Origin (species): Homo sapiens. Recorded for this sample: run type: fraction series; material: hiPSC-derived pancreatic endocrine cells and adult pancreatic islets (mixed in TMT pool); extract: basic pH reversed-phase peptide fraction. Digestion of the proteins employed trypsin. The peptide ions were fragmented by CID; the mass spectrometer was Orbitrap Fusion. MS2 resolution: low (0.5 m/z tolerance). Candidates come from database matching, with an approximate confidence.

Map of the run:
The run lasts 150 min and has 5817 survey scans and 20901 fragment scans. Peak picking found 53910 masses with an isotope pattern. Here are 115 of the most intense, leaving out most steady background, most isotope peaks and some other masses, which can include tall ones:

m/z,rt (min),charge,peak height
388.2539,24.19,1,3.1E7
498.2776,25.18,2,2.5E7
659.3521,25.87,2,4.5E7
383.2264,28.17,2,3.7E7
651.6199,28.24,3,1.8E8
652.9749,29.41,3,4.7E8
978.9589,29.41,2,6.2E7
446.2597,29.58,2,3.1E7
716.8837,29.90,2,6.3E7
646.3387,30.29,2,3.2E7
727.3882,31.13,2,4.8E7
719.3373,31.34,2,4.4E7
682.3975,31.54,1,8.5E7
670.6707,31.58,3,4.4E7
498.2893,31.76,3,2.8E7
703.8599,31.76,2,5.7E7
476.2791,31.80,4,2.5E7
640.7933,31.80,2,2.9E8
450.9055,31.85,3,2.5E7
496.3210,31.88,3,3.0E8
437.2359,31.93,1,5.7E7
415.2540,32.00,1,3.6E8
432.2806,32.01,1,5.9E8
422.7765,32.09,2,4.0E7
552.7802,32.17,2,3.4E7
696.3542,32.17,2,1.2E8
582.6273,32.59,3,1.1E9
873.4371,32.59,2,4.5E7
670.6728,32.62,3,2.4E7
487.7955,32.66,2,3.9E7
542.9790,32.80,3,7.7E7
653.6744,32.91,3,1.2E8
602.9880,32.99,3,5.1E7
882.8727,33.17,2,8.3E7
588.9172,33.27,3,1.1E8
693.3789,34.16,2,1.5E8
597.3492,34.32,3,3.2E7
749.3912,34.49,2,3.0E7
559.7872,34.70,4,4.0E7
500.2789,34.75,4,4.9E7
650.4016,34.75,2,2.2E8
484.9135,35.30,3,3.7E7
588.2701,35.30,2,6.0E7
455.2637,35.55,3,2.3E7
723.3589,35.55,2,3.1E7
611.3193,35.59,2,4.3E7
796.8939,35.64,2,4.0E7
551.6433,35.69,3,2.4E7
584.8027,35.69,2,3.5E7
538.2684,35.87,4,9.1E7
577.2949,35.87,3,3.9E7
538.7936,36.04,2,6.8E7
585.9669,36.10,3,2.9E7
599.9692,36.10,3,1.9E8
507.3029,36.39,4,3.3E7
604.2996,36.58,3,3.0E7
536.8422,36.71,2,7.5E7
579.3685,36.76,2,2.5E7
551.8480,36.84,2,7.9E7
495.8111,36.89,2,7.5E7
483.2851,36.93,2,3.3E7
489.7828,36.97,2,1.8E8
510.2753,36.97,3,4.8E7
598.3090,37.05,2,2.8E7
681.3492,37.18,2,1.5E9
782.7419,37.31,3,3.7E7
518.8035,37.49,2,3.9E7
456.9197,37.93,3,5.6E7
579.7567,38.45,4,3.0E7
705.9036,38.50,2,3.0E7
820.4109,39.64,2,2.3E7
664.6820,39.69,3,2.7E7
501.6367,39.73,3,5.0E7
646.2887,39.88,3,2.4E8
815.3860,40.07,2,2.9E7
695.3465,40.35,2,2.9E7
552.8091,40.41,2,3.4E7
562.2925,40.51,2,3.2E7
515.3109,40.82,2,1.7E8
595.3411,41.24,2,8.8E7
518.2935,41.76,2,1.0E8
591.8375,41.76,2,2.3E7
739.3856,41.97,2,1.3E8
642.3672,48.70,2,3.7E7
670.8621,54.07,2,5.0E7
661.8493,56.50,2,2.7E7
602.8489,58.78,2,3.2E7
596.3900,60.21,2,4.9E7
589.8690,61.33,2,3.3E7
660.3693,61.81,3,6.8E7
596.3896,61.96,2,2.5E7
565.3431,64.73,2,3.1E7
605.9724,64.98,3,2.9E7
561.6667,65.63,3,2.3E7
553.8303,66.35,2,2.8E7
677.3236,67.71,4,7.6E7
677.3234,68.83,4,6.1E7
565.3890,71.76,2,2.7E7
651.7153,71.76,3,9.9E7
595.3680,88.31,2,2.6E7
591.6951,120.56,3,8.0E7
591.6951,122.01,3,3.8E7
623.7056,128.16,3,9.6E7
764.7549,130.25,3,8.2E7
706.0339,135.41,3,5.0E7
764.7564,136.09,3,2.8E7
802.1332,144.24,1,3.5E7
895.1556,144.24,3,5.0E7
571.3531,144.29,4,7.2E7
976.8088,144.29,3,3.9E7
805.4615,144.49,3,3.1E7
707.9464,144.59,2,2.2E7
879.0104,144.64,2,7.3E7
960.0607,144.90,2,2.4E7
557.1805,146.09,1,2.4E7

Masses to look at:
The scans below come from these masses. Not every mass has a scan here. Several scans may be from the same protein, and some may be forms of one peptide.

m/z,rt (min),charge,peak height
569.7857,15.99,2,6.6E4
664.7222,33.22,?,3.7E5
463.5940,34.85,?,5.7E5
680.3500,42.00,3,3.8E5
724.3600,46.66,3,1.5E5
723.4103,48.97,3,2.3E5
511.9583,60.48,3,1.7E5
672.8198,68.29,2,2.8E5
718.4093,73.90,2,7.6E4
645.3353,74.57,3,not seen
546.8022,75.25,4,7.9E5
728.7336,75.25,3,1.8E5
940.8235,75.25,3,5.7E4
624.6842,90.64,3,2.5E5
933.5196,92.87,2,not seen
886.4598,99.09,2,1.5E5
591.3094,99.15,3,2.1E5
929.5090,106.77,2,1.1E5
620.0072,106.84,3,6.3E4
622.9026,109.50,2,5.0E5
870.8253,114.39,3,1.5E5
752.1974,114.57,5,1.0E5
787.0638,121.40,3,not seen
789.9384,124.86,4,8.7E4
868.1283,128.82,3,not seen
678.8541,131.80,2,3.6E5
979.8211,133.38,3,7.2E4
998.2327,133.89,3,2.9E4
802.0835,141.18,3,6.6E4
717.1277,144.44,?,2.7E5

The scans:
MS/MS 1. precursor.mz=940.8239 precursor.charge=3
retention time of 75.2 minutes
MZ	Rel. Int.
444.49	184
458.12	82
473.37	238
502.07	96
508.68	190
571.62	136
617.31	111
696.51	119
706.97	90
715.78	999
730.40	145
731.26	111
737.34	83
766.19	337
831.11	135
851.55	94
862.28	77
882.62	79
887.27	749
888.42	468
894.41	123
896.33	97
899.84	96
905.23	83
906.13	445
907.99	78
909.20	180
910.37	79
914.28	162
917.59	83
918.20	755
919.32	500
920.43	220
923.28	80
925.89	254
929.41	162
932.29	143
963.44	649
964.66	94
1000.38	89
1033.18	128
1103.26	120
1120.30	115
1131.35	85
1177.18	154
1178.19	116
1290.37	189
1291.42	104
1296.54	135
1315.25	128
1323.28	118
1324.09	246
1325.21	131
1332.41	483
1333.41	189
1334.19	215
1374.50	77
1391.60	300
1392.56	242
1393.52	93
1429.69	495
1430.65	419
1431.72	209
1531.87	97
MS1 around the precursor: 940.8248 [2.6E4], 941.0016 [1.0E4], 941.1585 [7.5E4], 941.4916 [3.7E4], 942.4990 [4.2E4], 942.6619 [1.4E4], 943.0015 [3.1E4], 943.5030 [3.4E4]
Top hit: [+229.1629]-NSANNTTTSGLTPNSMIPEK[+229.1629]ER
Match confidence: 99%
Marked peaks: 502.07 = b(3) | 696.51 = b(12)++ | 766.19 = y(11)++ | 831.11 = b(6) | 887.27 = y(5) | 888.42 = y(5) isotope | 894.41 = y(14)++ | 914.28 = b(7)-H2O | 932.29 = b(7) | 1000.38 = y(6) | 1033.18 = b(8) | 1103.26 = y(18)++ or b(9)-NH3 | 1120.30 = b(9) | 1131.35 = y(7) | 1177.18 = b(10) | 1178.19 = b(10) isotope | 1290.37 = b(11) | 1291.42 = b(11) isotope | 1332.41 = y(9) | 1333.41 = y(9) isotope | 1374.50 = b(12)-NH3 | 1391.60 = b(12) | 1392.56 = b(12) isotope | 1429.69 = y(10) | 1430.65 = y(10) isotope

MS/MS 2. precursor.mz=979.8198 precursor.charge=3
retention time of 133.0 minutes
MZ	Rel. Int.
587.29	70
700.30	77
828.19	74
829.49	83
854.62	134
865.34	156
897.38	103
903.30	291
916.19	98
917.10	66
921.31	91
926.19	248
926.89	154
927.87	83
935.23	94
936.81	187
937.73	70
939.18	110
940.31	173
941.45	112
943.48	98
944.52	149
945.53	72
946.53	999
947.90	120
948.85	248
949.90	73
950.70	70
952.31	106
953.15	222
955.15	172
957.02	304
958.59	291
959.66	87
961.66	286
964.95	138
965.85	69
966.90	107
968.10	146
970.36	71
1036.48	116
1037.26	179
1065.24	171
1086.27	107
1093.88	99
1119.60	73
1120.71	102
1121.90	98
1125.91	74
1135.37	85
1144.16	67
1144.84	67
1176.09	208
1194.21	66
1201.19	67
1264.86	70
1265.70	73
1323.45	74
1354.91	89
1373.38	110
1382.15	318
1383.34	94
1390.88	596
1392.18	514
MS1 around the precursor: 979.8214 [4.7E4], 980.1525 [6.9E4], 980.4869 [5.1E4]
Top hit: [+229.1629]-EK[+100.0160]LQEEMLQREEAENTLQSFR
Match confidence: 85%
Marked peaks: 587.29 = b(2) | 700.30 = b(3) | 828.19 = b(4) | 865.34 = y(7) | 926.19 = y(15)++ | 936.81 = b(12)++ | 939.18 = b(5)-H2O | 940.31 = b(5)-NH3 | 941.45 = b(5)-NH3 isotope | 957.02 = b(5) | 1037.26 = b(14)++ | 1065.24 = y(9) | 1086.27 = b(6) | 1093.88 = b(15)++ | 1119.60 = y(18)++ | 1135.37 = b(16)-H2O++ | 1176.09 = y(19)++ | 1194.21 = y(10) | 1201.19 = b(17)++ | 1264.86 = b(18)++ | 1323.45 = y(11) | 1382.15 = b(20)++

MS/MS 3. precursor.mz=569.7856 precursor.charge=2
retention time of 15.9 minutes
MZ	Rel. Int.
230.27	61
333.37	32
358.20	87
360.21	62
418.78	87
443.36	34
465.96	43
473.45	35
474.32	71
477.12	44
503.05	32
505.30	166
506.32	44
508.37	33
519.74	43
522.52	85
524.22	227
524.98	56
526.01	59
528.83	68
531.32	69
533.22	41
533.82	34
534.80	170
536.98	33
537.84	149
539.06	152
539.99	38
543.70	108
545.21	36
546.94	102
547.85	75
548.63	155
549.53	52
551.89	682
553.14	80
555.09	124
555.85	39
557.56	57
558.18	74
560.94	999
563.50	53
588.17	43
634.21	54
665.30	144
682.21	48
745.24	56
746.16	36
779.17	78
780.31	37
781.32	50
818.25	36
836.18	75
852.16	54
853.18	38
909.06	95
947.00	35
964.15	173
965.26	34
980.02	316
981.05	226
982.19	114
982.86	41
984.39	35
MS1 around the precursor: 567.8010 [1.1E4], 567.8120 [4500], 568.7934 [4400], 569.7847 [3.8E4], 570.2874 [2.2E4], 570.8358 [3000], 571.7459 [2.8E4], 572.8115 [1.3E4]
Top hit: [+229.1629]-GAFC[+57.0215]NGQR
Match confidence: 99%
Marked peaks: 358.20 = b(2) | 360.21 = y(3) | 477.12 = a(3) | 505.30 = b(3) | 506.32 = b(3) isotope | 560.94 = prec-H2O++ | 634.21 = y(5) | 665.30 = b(4) | 779.17 = b(5) | 780.31 = b(5) isotope | 781.32 = y(6) | 818.25 = b(6)-H2O | 836.18 = b(6) | 852.16 = y(7) | 853.18 = y(7) isotope | 964.15 = b(7) | 965.26 = b(7) isotope

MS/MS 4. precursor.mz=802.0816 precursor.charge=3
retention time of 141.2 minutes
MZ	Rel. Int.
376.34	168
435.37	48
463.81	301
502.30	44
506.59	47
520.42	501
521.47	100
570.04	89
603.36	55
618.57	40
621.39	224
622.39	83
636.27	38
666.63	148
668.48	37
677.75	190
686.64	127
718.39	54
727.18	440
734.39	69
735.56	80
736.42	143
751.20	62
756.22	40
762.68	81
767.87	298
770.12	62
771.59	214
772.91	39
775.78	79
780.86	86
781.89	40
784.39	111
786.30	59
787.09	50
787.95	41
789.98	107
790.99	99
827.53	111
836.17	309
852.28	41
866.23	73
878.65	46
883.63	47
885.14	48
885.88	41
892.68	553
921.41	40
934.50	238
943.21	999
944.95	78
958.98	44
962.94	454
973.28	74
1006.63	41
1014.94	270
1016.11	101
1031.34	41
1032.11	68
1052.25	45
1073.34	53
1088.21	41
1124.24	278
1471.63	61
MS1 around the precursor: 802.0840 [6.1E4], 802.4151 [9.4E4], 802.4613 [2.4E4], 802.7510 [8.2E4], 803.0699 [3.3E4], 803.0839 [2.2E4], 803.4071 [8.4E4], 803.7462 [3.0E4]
Top hit: [+229.1629]-TYPDTDSFNTVAEITGSK[+229.1629]
Match confidence: 90%
Marked peaks: 376.34 = y(1) | 502.30 = y(3)-H2O | 520.42 = y(3) | 521.47 = y(3) isotope | 603.36 = y(4)-H2O | 621.39 = y(4) | 622.39 = y(4) isotope | 686.64 = b(10)++ | 727.18 = b(11)-H2O++ | 734.39 = y(5) | 762.68 = b(12)-H2O++ | 771.59 = b(12)++ | 836.17 = b(13)++ | 883.63 = b(14)-H2O++ | 892.68 = b(14)++ | 934.50 = y(7) | 943.21 = b(15)++ | 962.94 = b(16)-H2O++ | 1014.94 = b(17)++

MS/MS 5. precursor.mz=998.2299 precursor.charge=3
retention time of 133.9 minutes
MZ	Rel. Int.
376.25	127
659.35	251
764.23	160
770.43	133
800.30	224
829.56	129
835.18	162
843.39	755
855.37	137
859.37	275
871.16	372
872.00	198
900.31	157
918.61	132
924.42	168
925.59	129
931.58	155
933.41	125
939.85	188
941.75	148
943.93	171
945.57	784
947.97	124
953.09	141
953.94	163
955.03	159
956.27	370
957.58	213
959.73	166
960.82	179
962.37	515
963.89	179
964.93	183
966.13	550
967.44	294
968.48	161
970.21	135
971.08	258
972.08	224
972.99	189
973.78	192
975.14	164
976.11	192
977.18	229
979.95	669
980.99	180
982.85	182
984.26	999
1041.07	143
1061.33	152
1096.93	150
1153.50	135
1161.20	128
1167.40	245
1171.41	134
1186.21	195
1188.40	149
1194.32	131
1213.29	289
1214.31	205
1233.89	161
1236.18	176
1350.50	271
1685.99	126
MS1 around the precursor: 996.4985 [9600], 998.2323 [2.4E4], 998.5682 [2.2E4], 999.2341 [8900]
Top hit: [+229.1629]-LSLEQALPPEPK[+229.1629]EENAEPVSK[+229.1629]
Match confidence: 99%
Marked peaks: 376.25 = y(1) | 659.35 = y(4) | 770.43 = y(5)-H2O | 800.30 = b(5) | 843.39 = y(11)++ | 855.37 = y(19)+++ | 859.37 = y(6) | 871.16 = b(6) | 872.00 = b(6) isotope | 945.57 = b(13)++ | 956.27 = y(13)++ | 967.44 = b(7)-NH3 | 968.48 = b(7)-NH3 isotope | 984.26 = b(7) | 1061.33 = y(15)++ | 1096.93 = y(16)++ | 1161.20 = y(17)++ | 1167.40 = b(17)++ | 1685.99 = y(11)

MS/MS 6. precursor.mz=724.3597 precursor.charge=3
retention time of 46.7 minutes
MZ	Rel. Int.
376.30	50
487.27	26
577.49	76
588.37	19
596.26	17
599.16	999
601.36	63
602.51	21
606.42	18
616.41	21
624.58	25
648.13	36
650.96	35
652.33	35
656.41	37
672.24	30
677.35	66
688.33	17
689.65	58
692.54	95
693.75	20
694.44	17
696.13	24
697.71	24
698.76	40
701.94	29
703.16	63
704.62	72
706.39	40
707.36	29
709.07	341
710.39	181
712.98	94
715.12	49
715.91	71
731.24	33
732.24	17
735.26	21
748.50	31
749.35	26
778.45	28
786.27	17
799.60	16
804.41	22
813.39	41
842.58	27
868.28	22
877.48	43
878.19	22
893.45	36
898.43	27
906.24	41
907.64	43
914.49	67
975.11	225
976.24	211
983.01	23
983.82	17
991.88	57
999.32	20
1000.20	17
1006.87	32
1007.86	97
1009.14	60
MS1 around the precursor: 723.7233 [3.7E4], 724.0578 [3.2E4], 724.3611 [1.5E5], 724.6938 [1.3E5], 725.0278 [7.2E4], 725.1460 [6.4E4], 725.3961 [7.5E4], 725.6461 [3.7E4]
Top hit: [+229.1629]-QEEDEDYREFPQK[+229.1629]
Match confidence: 99%
Marked peaks: 376.30 = y(1) | 599.16 = y(7)++ | 601.36 = y(3) | 602.51 = y(3) isotope | 616.41 = b(3) | 656.41 = y(8)++ | 731.24 = b(4) | 732.24 = b(4) isotope | 748.50 = y(4) | 778.45 = y(10)++ | 877.48 = y(5) | 975.11 = b(6)

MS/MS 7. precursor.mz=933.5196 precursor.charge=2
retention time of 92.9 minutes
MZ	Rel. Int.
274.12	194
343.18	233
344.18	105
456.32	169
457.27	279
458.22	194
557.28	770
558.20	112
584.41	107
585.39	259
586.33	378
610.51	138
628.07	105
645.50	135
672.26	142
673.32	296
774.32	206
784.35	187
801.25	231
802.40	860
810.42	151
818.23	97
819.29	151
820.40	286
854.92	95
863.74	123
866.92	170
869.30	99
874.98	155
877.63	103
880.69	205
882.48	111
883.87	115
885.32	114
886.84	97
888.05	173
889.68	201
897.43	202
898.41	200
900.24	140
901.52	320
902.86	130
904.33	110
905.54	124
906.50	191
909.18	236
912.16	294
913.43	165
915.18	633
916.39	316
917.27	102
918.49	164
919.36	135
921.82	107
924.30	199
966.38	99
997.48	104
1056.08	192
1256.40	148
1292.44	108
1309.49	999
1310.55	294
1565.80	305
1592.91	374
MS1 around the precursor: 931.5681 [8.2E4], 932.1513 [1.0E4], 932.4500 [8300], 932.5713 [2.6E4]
Top hit: [+229.1629]-APIVTVGVNNDPADVR
Match confidence: 90%
Marked peaks: 274.12 = y(2) | 557.28 = y(5) | 558.20 = y(5) isotope | 610.51 = b(4) | 672.26 = y(6) | 810.42 = b(6) | 900.24 = y(8) | 1565.80 = y(15) | 1592.91 = b(14)

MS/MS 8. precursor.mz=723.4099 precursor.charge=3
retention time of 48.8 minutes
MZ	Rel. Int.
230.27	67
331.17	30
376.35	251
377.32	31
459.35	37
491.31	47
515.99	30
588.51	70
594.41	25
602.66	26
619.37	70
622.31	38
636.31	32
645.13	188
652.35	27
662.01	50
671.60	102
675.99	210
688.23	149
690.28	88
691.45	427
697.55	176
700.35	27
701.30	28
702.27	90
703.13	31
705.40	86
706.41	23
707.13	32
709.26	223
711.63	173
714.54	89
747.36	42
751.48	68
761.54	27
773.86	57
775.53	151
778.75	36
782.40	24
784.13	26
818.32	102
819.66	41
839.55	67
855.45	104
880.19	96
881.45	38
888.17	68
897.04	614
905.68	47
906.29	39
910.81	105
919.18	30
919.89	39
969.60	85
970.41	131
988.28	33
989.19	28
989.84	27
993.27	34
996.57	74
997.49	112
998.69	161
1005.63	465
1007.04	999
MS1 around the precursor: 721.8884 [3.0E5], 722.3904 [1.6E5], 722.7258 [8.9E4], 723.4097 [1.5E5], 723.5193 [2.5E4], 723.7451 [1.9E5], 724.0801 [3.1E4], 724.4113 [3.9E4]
Top hit: [+229.1629]-TQYEELK[+229.1629]AQQDK[+229.1629]
Match confidence: 99%
Marked peaks: 331.17 = b(1) | 376.35 = y(1) or b(4)++ | 459.35 = b(2) | 491.31 = y(2) | 619.37 = y(3) | 622.31 = b(3) | 645.13 = y(7)++ | 675.99 = b(7)++ | 702.27 = b(8)-H2O++ | 709.26 = y(8)++ | 711.63 = b(8)++ | 747.36 = y(4) | 751.48 = b(4) | 773.86 = y(9)++ | 775.53 = b(9)++ | 818.32 = y(5) | 839.55 = b(10)++ | 855.45 = y(10)++ | 880.19 = b(5) | 897.04 = b(11)++ | 993.27 = b(6)

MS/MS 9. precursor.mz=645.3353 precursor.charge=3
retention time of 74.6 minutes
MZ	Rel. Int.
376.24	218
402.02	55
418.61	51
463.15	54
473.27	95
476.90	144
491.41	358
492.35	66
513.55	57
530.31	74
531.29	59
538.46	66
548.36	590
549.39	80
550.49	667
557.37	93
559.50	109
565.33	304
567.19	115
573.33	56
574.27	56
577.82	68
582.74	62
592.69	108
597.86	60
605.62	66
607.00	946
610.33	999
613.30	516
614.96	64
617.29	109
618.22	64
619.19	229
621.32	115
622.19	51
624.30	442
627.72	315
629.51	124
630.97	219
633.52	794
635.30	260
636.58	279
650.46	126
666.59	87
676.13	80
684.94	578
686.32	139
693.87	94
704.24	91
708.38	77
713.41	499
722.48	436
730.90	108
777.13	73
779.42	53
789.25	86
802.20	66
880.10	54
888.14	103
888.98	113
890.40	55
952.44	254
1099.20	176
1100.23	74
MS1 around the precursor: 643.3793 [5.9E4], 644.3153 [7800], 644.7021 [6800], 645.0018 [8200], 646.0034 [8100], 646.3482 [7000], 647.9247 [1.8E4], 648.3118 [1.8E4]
Top hit: [+229.1629]-AQGSTDYFLSSGDK[+229.1629]
Match confidence: 99%
Marked peaks: 376.24 = y(1) | 473.27 = y(2)-H2O | 476.90 = b(7)++ | 491.41 = y(2) | 492.35 = y(2) isotope | 530.31 = y(3)-H2O | 548.36 = y(3) | 549.39 = y(3) isotope | 550.49 = b(8)++ | 597.86 = b(9)-H2O++ | 607.00 = b(9)++ | 617.29 = y(4)-H2O | 630.97 = y(9)++ | 635.30 = y(4) | 650.46 = b(10)++ | 684.94 = b(11)-H2O++ | 693.87 = b(11)++ | 713.41 = b(12)-H2O++ | 722.48 = y(5) or b(12)++ | 789.25 = b(6) | 952.44 = b(7)

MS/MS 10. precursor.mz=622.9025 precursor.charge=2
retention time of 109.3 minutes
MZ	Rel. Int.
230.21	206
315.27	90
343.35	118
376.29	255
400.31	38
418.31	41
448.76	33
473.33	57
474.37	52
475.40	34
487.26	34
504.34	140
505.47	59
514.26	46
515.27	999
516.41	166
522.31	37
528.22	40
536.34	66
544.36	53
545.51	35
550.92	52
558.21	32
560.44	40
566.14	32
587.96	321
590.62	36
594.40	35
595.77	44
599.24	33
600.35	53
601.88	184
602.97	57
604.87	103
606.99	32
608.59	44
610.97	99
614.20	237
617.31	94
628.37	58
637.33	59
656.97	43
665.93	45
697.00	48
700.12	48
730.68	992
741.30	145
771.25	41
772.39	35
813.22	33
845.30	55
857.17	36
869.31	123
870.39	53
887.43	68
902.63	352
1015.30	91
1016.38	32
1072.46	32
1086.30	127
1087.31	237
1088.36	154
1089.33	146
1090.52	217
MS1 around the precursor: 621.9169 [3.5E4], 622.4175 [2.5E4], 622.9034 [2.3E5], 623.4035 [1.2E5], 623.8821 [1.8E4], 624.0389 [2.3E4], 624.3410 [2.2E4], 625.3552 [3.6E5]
Top hit: [+229.1629]-IGDILQK[+229.1629]
Match confidence: 50%
Runners-up: [+229.1629]-LGDILQK[+229.1629] (50%)
Leucine and isoleucine cannot be told apart here.
Marked peaks (first sequence): 315.27 = a(1) | 343.35 = b(1) | 376.29 = y(1) | 400.31 = b(2) | 504.34 = y(2) | 505.47 = y(2) isotope | 515.27 = b(3) | 516.41 = b(3) isotope | 614.20 = prec-H2O++ | 617.31 = y(3) | 628.37 = b(4) | 730.68 = y(4) | 741.30 = b(5) | 869.31 = b(6) | 870.39 = b(6) isotope | 902.63 = y(6)

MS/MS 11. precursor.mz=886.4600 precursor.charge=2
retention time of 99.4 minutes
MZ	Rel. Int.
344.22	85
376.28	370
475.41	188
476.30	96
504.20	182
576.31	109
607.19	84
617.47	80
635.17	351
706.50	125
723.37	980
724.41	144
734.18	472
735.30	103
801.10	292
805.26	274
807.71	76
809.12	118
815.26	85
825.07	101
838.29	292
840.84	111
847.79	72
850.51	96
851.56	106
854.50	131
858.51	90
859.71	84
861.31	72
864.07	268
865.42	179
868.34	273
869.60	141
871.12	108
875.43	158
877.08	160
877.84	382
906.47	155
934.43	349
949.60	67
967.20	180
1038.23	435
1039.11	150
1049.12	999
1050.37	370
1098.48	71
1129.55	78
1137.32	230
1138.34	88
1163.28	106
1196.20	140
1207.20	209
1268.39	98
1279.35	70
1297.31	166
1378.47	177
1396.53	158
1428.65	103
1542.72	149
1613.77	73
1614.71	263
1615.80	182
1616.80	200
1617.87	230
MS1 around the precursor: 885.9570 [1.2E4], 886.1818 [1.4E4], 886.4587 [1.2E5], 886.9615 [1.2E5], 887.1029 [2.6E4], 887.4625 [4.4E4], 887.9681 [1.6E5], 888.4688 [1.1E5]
Top hit: [+229.1629]-NC[+57.0215]MVAEDFTVK[+229.1629]
Match confidence: 99%
Marked peaks: 344.22 = b(1) | 376.28 = y(1) | 475.41 = y(2) or y(6)-H2O++ | 504.20 = b(2) | 576.31 = y(3) | 607.19 = a(3) | 635.17 = b(3) | 723.37 = y(4) | 724.41 = y(4) isotope | 734.18 = b(4) | 735.30 = b(4) isotope | 805.26 = b(5) | 838.29 = y(5) | 934.43 = b(6) | 949.60 = y(6)-H2O | 967.20 = y(6) | 1038.23 = y(7) | 1039.11 = y(7) isotope | 1049.12 = b(7) | 1137.32 = y(8) | 1138.34 = y(8) isotope | 1268.39 = y(9) | 1279.35 = b(9)-H2O | 1297.31 = b(9) | 1378.47 = b(10)-H2O | 1396.53 = b(10) | 1428.65 = y(10)

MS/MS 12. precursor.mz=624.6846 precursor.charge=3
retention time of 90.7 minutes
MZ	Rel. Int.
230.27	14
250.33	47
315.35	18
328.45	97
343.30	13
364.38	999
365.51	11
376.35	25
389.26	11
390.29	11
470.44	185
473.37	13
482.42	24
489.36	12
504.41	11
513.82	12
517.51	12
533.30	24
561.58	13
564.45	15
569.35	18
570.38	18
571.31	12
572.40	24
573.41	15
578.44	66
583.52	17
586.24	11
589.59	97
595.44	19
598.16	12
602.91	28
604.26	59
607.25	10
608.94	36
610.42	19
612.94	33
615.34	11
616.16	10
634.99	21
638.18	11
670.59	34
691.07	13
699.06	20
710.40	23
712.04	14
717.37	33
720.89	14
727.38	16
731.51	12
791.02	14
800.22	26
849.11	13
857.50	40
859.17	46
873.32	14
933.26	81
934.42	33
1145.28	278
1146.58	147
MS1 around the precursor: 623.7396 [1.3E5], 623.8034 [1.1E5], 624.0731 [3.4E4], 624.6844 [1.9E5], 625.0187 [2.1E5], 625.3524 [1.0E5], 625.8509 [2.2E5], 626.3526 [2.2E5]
Top hit: [+229.1629]-LRLDPDSEIATTGVR
Match confidence: 99%
Marked peaks: 250.33 = b(2)++ | 364.38 = b(4)++ | 470.44 = b(6)++ | 482.42 = b(2)-NH3 | 533.30 = y(5) | 578.44 = b(8)++ | 604.26 = y(6) | 634.99 = b(9)++ | 670.59 = b(10)++ | 710.40 = b(4)-NH3 | 717.37 = y(7) | 800.22 = b(13)++ | 933.26 = y(9) | 934.42 = y(9) isotope | 1145.28 = y(11)

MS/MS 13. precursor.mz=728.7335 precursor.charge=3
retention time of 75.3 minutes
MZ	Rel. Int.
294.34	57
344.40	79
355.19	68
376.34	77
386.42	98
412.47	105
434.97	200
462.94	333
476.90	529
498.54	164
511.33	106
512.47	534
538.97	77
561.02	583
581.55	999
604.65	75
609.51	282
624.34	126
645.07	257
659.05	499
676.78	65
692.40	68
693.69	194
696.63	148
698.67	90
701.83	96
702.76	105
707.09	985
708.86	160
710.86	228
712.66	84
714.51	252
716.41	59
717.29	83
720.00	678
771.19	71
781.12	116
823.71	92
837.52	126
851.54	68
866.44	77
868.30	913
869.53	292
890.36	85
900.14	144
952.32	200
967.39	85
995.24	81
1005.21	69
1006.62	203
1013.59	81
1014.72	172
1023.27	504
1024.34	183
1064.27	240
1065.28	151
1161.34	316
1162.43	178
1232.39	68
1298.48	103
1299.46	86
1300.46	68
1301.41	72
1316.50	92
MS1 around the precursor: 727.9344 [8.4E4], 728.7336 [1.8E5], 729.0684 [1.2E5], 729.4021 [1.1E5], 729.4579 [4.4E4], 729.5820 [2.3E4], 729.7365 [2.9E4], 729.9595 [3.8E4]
Top hit: [+229.1629]-RPPENEAPPVPFLHAQR
Match confidence: 99%
Marked peaks: 412.47 = b(5)++ | 476.90 = b(6)++ | 512.47 = b(7)++ | 561.02 = b(8)++ | 581.55 = y(10)++ | 609.51 = b(9)++ | 659.05 = b(10)++ | 698.67 = b(11)-NH3++ or b(11)-H2O++ | 707.09 = b(11)++ | 771.19 = y(6) | 781.12 = b(12)++ | 837.52 = b(13)++ | 851.54 = y(15)++ | 868.30 = y(7) | 900.14 = y(16)++ | 952.32 = b(6) | 967.39 = y(8) | 1023.27 = b(7) | 1024.34 = b(7) isotope | 1064.27 = y(9) | 1065.28 = y(9) isotope | 1161.34 = y(10) | 1162.43 = y(10) isotope | 1232.39 = y(11) | 1298.48 = b(10)-H2O | 1299.46 = b(10)-H2O isotope | 1316.50 = b(10)

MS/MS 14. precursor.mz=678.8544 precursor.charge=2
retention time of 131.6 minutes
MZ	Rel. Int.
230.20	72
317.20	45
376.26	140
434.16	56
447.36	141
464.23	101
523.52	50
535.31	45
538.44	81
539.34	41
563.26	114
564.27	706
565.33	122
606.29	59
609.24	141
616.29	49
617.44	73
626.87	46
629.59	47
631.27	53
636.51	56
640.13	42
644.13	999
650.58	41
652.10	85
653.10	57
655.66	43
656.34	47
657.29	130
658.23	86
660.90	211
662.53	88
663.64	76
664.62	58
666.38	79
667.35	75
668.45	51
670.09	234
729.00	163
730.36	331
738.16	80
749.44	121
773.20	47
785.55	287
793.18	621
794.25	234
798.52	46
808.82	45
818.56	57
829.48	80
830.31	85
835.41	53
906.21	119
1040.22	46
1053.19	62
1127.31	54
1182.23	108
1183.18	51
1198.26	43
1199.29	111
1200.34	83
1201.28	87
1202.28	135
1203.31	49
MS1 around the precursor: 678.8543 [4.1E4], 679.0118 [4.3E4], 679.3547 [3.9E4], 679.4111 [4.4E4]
Top hit: unassigned

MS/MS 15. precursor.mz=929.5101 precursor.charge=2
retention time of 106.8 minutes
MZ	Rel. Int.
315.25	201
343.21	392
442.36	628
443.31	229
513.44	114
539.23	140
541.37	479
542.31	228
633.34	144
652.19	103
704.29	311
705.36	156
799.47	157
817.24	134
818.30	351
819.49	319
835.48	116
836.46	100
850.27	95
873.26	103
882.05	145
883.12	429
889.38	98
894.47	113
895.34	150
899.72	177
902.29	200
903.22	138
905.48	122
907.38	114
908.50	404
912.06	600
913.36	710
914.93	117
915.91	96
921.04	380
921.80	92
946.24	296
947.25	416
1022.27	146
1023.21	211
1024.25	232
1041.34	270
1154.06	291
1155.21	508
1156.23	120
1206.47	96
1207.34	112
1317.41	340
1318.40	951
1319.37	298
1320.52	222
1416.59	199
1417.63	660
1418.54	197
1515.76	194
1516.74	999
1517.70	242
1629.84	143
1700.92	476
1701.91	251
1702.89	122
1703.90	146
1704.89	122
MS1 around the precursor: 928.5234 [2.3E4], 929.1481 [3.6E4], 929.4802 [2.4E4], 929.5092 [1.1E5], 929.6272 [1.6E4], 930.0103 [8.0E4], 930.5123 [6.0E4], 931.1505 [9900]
Top hit: [+229.1629]-IVVYNQPYINYSR
Match confidence: 99%
Marked peaks: 315.25 = a(1) | 343.21 = b(1) | 442.36 = b(2) | 443.31 = b(2) isotope | 539.23 = y(4) | 541.37 = b(3) | 542.31 = b(3) isotope | 652.19 = y(5) | 704.29 = b(4) | 705.36 = b(4) isotope | 818.30 = b(5) | 895.34 = y(7)-NH3 | 912.06 = y(7) | 946.24 = b(6) | 1022.27 = y(8)-H2O | 1023.21 = y(8)-NH3 | 1206.47 = b(8) | 1317.41 = y(10) | 1416.59 = y(11) or b(10)-NH3 | 1515.76 = y(12)

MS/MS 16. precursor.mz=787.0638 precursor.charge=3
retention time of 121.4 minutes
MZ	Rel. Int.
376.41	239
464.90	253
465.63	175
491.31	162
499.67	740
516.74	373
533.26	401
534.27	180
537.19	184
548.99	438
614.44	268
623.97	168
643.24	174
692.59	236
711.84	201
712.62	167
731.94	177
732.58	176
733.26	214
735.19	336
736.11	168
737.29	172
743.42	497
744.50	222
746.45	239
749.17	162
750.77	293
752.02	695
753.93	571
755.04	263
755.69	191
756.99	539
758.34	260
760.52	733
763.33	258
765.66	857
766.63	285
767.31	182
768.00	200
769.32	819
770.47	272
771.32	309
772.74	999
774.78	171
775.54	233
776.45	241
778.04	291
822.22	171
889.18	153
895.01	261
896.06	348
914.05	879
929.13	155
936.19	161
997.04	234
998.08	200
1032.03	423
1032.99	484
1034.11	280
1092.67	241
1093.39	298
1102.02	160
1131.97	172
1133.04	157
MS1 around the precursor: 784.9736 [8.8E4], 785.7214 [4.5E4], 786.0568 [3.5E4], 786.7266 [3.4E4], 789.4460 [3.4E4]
Top hit: [+229.1629]-AITVENASVLVHC[+57.0215]SDGWDR as its M+1 isotope
Match confidence: 50%
Marked peaks: 516.74 = y(8)++ | 533.26 = y(4) | 534.27 = y(4) isotope | 548.99 = b(9)-H2O++ | 614.44 = b(4) or b(10)++ | 732.58 = b(12)++ | 735.19 = y(6) | 736.11 = y(6) isotope | 743.42 = b(5) | 744.50 = b(5) isotope | 1092.67 = b(18)++

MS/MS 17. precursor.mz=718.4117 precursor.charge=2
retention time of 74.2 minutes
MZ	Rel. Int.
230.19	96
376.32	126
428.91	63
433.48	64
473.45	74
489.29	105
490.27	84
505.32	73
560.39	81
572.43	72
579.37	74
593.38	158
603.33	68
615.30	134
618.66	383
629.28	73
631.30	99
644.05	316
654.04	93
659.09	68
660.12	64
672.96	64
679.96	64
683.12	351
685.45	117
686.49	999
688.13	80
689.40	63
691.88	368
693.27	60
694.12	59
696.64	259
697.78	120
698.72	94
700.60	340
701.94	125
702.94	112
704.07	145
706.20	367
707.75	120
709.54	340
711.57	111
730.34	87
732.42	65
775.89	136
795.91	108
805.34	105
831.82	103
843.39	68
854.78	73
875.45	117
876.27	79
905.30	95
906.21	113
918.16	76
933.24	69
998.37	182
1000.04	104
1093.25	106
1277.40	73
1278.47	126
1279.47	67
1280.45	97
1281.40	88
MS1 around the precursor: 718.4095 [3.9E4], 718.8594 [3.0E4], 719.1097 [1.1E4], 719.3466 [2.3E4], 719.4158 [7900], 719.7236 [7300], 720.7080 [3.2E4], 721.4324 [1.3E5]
Top hit: [+229.1629]-LC[+57.0215]GAVIC[+57.0215]GK[+229.1629]
Match confidence: 99%
Marked peaks: 376.32 = y(1) | 433.48 = y(2) | 560.39 = b(3) | 593.38 = y(3) | 603.33 = a(4) | 631.30 = b(4) | 689.40 = y(4)-NH3 | 706.20 = y(4) | 709.54 = prec-H2O++ | 730.34 = b(5) | 805.34 = y(5) | 843.39 = b(6)

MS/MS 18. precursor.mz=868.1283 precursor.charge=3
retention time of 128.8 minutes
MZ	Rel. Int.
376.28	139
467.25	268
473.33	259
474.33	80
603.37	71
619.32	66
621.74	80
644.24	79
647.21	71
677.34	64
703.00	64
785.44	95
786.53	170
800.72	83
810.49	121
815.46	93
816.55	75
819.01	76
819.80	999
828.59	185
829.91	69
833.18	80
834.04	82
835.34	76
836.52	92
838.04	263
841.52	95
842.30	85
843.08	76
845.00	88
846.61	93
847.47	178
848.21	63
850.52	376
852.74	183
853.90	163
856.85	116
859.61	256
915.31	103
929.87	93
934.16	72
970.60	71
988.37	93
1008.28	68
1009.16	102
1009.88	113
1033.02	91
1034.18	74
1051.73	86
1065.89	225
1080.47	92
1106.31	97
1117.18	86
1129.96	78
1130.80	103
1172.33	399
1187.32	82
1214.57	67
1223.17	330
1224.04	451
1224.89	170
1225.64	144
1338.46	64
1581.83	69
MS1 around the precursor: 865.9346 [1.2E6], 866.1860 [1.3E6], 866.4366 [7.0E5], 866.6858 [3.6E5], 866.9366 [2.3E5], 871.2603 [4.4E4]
Top hit: [+229.1629]-NTGSNAC[+57.0215]VPRPC[+57.0215]SLLC[+57.0215]LPK[+229.1629]
Match confidence: 99%
Marked peaks: 376.28 = y(1) | 473.33 = y(2) | 644.24 = b(10)++ | 785.44 = y(11)++ | 835.34 = y(12)++ | 841.52 = y(5)-H2O | 859.61 = y(5) | 915.31 = y(13)++ | 1009.16 = b(16)++ | 1065.89 = b(17)++ | 1129.96 = y(18)++

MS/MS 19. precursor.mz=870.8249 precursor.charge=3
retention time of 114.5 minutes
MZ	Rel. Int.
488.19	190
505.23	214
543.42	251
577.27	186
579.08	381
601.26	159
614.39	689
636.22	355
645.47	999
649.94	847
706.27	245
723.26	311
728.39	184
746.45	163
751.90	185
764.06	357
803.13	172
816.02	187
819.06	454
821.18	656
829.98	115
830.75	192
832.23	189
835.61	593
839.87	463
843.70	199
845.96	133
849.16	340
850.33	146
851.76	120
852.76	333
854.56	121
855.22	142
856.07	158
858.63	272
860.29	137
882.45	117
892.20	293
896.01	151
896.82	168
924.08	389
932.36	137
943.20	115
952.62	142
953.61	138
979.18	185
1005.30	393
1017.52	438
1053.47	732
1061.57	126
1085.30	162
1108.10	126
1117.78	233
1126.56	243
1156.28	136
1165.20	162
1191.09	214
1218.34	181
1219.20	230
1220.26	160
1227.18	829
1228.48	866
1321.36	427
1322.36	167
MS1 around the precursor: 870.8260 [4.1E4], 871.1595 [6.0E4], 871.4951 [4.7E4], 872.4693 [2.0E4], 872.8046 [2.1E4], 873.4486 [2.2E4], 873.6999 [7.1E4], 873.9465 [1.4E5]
Top hit: [+229.1629]-EEIYQLNSDK[+229.1629]IIESNK[+229.1629]
Match confidence: 99%
Marked peaks: 488.19 = b(2) | 577.27 = y(3) | 601.26 = b(3) | 645.47 = y(7)++ | 706.27 = y(4) | 746.45 = y(9)++ | 764.06 = b(4) | 803.13 = y(10)++ | 819.06 = y(5) | 830.75 = b(10)-H2O++ | 839.87 = b(10)++ | 860.29 = y(11)++ | 892.20 = b(5) | 924.08 = y(12)++ | 932.36 = y(6) | 1005.30 = b(6) or y(13)++ | 1017.52 = b(13)++ | 1126.56 = y(15)++ | 1321.36 = b(9) | 1322.36 = b(9) isotope

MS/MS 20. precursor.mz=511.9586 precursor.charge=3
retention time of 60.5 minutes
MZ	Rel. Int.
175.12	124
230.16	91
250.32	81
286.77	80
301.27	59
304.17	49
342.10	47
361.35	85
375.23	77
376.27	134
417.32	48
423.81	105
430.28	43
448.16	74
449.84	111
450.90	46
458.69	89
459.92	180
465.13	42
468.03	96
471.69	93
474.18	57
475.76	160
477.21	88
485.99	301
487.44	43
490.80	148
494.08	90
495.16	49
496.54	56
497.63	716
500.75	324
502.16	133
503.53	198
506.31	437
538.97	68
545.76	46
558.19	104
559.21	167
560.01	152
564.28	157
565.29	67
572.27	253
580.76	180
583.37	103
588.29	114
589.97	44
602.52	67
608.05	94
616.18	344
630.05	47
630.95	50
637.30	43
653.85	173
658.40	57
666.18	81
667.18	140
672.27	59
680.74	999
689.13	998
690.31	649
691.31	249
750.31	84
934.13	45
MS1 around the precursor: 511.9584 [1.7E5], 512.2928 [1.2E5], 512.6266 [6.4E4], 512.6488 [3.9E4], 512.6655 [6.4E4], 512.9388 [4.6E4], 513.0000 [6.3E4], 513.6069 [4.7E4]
Top hit: [+229.1629]-IRTPSGEFLER
Match confidence: 98%
Marked peaks: 175.12 = y(1) | 250.32 = b(2)++ | 304.17 = y(2) | 417.32 = y(3) | 468.03 = y(8)++ | 485.99 = b(7)++ | 506.31 = prec-H2O+++ | 559.21 = b(8)++ | 564.28 = y(4) | 565.29 = y(4) isotope | 572.27 = a(3) | 583.37 = b(3)-NH3 | 616.18 = b(9)++ | 680.74 = b(10)++ | 750.31 = y(6)

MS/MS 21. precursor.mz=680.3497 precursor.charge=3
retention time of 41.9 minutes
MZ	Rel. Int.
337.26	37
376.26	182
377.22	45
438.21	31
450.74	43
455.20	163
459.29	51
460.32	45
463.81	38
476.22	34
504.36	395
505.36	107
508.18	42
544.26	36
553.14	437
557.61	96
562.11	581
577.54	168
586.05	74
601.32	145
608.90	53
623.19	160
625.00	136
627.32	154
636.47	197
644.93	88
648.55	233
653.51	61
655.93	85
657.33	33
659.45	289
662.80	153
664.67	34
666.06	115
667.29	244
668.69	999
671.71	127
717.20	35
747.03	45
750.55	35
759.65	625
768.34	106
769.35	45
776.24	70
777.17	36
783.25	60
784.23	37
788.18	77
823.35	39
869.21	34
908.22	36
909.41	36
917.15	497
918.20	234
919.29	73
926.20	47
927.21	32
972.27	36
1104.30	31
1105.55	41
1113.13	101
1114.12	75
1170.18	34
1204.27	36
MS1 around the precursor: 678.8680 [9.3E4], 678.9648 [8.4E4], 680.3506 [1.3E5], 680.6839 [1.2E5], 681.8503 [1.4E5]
Top hit: [+229.1629]-EDENAEPVGTTYQK[+229.1629]
Match confidence: 99%
Marked peaks: 376.26 = y(1) | 377.22 = y(1) isotope | 463.81 = y(6)++ | 504.36 = y(2) | 505.36 = y(2) isotope | 557.61 = b(8)++ | 562.11 = y(8)++ | 627.32 = b(10)-H2O++ | 636.47 = b(10)++ | 667.29 = y(3) | 717.20 = b(4) | 759.65 = b(12)-H2O++ | 768.34 = y(4) | 769.35 = y(4) isotope | 783.25 = y(12)++ | 788.18 = b(5) | 917.15 = b(6) | 918.20 = b(6) isotope

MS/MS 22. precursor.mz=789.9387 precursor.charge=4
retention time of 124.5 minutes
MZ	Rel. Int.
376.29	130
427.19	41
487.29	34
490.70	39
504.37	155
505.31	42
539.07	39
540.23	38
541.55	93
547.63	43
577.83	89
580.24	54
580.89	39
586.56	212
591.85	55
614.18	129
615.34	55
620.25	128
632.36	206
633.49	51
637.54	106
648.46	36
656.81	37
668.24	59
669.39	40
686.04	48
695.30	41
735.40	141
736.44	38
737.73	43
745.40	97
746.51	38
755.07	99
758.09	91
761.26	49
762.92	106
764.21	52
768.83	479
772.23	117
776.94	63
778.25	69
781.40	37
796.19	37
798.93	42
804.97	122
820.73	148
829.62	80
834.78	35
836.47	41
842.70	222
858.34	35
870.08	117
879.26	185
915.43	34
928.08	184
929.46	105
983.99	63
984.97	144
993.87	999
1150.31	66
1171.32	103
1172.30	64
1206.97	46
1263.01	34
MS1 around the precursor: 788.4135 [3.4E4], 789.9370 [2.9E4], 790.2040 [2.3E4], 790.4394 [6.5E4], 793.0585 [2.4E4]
Top hit: [+229.1629]-TPPTANHPVEPVTSVTQPSELLQQK[+229.1629]
Match confidence: 99%
Marked peaks: 376.29 = y(1) | 487.29 = y(2)-NH3 | 504.37 = y(2) | 505.31 = y(2) isotope | 586.56 = y(8)++ | 632.36 = y(3) | 633.49 = y(3) isotope | 637.54 = b(10)++ | 735.40 = b(12)++ | 745.40 = y(4) | 746.51 = y(4) isotope | 829.62 = b(14)++ | 870.08 = b(15)-H2O++ | 879.26 = b(15)++ | 929.46 = b(16)++ | 984.97 = b(17)-NH3++ or b(17)-H2O++ | 993.87 = b(17)++ | 1150.31 = b(20)++

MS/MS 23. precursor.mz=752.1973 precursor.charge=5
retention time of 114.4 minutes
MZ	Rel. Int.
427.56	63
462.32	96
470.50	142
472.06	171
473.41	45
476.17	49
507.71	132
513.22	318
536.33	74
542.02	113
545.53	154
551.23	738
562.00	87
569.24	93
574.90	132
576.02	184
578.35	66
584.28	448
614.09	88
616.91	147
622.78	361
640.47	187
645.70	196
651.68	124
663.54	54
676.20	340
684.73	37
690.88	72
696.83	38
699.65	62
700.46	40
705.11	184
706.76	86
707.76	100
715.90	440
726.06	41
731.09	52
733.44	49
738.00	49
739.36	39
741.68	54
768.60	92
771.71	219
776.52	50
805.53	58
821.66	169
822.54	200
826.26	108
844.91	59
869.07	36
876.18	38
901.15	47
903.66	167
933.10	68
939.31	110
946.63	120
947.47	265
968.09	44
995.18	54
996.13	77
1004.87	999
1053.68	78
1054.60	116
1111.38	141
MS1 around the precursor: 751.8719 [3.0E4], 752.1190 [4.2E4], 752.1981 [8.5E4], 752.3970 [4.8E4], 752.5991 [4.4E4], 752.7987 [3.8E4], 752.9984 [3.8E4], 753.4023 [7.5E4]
Top hit: [+229.1629]-K[+229.1629]LLEAHEEQNVDSYTESVK[+229.1629]EYDSISR
Match confidence: 99%
Marked peaks: 462.32 = y(4) | 472.06 = b(4)++ | 576.02 = b(6)++ | 614.09 = y(8)++ | 640.47 = b(7)++ | 651.68 = b(13)+++ | 663.54 = y(9)++ | 705.11 = b(8)++ | 826.26 = b(10)++ | 903.66 = y(13)++ | 939.31 = y(22)+++ | 947.47 = y(14)++ | 1004.87 = y(15)++ | 1111.38 = y(17)++

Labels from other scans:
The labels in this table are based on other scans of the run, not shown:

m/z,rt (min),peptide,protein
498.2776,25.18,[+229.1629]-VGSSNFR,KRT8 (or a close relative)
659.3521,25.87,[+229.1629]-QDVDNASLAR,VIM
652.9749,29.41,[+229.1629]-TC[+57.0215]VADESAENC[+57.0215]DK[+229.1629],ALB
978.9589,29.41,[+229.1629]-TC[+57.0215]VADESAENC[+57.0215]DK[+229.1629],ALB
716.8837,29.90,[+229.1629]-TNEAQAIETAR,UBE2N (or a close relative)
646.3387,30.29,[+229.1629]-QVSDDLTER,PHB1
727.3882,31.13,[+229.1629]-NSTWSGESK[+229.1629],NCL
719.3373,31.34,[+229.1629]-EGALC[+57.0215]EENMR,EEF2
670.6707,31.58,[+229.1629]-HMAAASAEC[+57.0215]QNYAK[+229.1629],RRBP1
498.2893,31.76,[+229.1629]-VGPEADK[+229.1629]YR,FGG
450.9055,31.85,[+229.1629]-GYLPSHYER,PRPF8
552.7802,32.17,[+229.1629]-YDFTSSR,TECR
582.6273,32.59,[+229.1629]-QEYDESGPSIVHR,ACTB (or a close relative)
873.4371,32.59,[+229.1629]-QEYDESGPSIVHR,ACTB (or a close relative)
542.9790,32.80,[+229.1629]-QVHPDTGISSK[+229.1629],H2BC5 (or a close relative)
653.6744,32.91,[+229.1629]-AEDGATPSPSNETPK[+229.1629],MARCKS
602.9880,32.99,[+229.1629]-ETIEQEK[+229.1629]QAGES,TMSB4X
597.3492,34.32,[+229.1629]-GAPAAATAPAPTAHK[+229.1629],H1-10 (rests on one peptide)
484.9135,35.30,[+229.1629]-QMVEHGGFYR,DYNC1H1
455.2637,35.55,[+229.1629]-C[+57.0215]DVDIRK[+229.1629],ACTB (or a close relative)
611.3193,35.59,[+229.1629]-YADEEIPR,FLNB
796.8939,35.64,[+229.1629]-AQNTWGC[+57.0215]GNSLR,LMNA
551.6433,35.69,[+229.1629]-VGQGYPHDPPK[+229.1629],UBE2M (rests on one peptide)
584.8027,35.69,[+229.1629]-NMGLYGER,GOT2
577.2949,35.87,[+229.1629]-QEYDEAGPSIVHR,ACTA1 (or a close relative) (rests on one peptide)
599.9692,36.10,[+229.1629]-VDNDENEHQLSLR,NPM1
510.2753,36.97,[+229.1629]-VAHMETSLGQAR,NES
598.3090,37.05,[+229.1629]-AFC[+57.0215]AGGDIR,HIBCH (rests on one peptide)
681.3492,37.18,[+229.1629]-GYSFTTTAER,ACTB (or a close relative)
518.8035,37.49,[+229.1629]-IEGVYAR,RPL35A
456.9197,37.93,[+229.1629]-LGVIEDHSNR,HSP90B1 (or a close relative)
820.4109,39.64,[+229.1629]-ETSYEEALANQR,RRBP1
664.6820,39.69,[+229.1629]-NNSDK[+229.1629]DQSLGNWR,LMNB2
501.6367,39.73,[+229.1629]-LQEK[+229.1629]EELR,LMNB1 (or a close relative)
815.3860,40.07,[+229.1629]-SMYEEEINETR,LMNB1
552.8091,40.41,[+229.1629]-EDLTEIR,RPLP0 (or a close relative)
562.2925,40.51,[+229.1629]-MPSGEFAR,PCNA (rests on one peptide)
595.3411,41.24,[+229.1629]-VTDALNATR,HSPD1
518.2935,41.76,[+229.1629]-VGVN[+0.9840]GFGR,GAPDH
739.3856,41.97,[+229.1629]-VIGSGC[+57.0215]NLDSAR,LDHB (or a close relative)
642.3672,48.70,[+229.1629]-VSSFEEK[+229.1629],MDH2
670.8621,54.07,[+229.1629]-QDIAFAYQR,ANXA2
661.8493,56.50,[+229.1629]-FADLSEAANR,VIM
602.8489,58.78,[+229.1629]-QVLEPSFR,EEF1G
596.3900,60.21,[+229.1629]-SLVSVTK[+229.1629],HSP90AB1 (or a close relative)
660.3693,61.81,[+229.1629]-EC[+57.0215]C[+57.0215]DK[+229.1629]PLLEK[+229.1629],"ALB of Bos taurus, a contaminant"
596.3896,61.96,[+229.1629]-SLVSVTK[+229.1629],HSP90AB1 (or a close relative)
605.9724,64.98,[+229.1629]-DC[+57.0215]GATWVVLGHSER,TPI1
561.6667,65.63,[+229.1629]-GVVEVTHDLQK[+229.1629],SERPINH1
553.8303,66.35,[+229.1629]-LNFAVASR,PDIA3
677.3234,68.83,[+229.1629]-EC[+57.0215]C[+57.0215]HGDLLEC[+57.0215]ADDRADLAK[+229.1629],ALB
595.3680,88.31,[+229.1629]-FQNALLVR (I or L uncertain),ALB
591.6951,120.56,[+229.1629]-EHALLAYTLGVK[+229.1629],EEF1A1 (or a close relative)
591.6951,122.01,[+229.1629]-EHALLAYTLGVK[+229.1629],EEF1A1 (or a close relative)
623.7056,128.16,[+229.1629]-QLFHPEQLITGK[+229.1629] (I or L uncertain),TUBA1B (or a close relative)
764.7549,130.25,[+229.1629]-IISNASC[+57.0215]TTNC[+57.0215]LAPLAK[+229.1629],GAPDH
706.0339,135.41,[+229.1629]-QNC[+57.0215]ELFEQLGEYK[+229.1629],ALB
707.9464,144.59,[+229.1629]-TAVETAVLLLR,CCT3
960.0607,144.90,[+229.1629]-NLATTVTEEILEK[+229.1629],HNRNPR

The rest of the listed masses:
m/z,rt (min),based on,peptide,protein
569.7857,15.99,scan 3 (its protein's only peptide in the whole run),[+229.1629]-GAFC[+57.0215]NGQR,IMPA2 (rests on one peptide)
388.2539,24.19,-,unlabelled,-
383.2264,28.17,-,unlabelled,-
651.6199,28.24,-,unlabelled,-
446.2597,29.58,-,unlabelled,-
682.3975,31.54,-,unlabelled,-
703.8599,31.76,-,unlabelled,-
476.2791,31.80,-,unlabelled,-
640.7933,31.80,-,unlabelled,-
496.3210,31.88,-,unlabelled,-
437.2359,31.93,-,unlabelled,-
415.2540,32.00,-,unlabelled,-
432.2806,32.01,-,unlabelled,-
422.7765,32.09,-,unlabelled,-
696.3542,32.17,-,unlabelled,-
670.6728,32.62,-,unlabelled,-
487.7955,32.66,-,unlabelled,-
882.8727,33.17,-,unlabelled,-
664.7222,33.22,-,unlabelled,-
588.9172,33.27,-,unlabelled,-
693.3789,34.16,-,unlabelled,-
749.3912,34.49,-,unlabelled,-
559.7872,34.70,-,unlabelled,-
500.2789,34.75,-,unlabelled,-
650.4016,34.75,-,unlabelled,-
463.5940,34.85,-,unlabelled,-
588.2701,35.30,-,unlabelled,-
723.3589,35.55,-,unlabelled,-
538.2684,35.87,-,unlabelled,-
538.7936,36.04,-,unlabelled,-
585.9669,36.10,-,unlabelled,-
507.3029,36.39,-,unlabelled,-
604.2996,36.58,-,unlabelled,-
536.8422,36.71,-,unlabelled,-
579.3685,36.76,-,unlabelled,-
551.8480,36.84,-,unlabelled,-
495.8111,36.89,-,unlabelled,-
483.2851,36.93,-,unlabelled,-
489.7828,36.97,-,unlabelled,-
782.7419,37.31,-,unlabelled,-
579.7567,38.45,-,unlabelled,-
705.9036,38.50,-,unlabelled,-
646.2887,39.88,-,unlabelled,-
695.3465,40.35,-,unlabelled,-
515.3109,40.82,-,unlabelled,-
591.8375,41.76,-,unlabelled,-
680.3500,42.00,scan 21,[+229.1629]-EDENAEPVGTTYQK[+229.1629],DBN1
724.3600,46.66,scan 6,[+229.1629]-QEEDEDYREFPQK[+229.1629],ZNF512
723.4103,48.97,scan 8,[+229.1629]-TQYEELK[+229.1629]AQQDK[+229.1629],TPR
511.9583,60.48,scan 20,[+229.1629]-IRTPSGEFLER,FAF1
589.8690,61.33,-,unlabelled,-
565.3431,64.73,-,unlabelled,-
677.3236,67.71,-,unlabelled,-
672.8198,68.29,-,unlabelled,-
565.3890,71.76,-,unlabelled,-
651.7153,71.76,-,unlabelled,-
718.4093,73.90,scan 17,[+229.1629]-LC[+57.0215]GAVIC[+57.0215]GK[+229.1629],FGD3
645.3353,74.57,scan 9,[+229.1629]-AQGSTDYFLSSGDK[+229.1629],PHYHD1
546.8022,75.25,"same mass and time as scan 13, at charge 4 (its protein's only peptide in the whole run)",[+229.1629]-RPPENEAPPVPFLHAQR,PIGT (rests on one peptide)
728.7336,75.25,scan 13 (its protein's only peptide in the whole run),[+229.1629]-RPPENEAPPVPFLHAQR,PIGT (rests on one peptide)
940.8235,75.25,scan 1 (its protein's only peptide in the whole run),[+229.1629]-NSANNTTTSGLTPNSMIPEK[+229.1629]ER,ZNF618 (rests on one peptide)
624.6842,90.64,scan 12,[+229.1629]-LRLDPDSEIATTGVR,PIAS4
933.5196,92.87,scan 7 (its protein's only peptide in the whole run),[+229.1629]-APIVTVGVNNDPADVR,NCAPG (rests on one peptide)
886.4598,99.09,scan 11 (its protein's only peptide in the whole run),[+229.1629]-NC[+57.0215]MVAEDFTVK[+229.1629],IGF1R (rests on one peptide)
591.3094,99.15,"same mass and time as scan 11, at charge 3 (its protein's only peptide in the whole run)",[+229.1629]-NC[+57.0215]MVAEDFTVK[+229.1629],IGF1R (rests on one peptide)
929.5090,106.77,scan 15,[+229.1629]-IVVYNQPYINYSR,CPQ
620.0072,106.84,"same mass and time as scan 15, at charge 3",[+229.1629]-IVVYNQPYINYSR,CPQ
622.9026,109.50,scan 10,[+229.1629]-IGDILQK[+229.1629] (I or L uncertain),FGD3 (or a close relative)
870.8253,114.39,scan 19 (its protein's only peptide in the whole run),[+229.1629]-EEIYQLNSDK[+229.1629]IIESNK[+229.1629],AMACR (rests on one peptide)
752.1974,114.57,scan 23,[+229.1629]-K[+229.1629]LLEAHEEQNVDSYTESVK[+229.1629]EYDSISR,NAPA
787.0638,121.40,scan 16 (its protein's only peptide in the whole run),[+229.1629]-AITVENASVLVHC[+57.0215]SDGWDR as its M+1 isotope (only a guess),"MTMR6, if the peptide is right (rests on one peptide)"
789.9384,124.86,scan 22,[+229.1629]-TPPTANHPVEPVTSVTQPSELLQQK[+229.1629],SEC24B
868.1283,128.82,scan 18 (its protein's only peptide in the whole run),[+229.1629]-NTGSNAC[+57.0215]VPRPC[+57.0215]SLLC[+57.0215]LPK[+229.1629],SORL1 (rests on one peptide)
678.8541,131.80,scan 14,unlabelled,-
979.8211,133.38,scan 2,[+229.1629]-EK[+100.0160]LQEEMLQREEAENTLQSFR,VIM
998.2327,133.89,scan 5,[+229.1629]-LSLEQALPPEPK[+229.1629]EENAEPVSK[+229.1629],FAF1
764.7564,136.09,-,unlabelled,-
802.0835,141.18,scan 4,[+229.1629]-TYPDTDSFNTVAEITGSK[+229.1629],CPQ
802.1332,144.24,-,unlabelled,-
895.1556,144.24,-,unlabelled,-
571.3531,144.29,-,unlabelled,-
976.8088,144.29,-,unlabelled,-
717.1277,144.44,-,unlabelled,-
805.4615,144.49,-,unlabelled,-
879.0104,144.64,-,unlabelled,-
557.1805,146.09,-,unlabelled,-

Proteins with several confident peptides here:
- Scans 4 and 15: 2 peptides of Carboxypeptidase Q (CPQ, Q9Y646). These scans cover residues 170-182 and 262-279 of its 472 residues.
- Scans 5 and 20: 2 peptides of FAS-associated factor 1 (FAF1, Q9UNN5). These scans cover residues 555-575 and 578-588 of its 650 residues.
- Scans 10 and 17: 2 peptides of FYVE, RhoGEF and PH domain-containing protein 3 (FGD3, Q5JSP0). These scans cover residues 233-239 and 557-565 of its 725 residues. 1 of the peptides could also come from a close relative.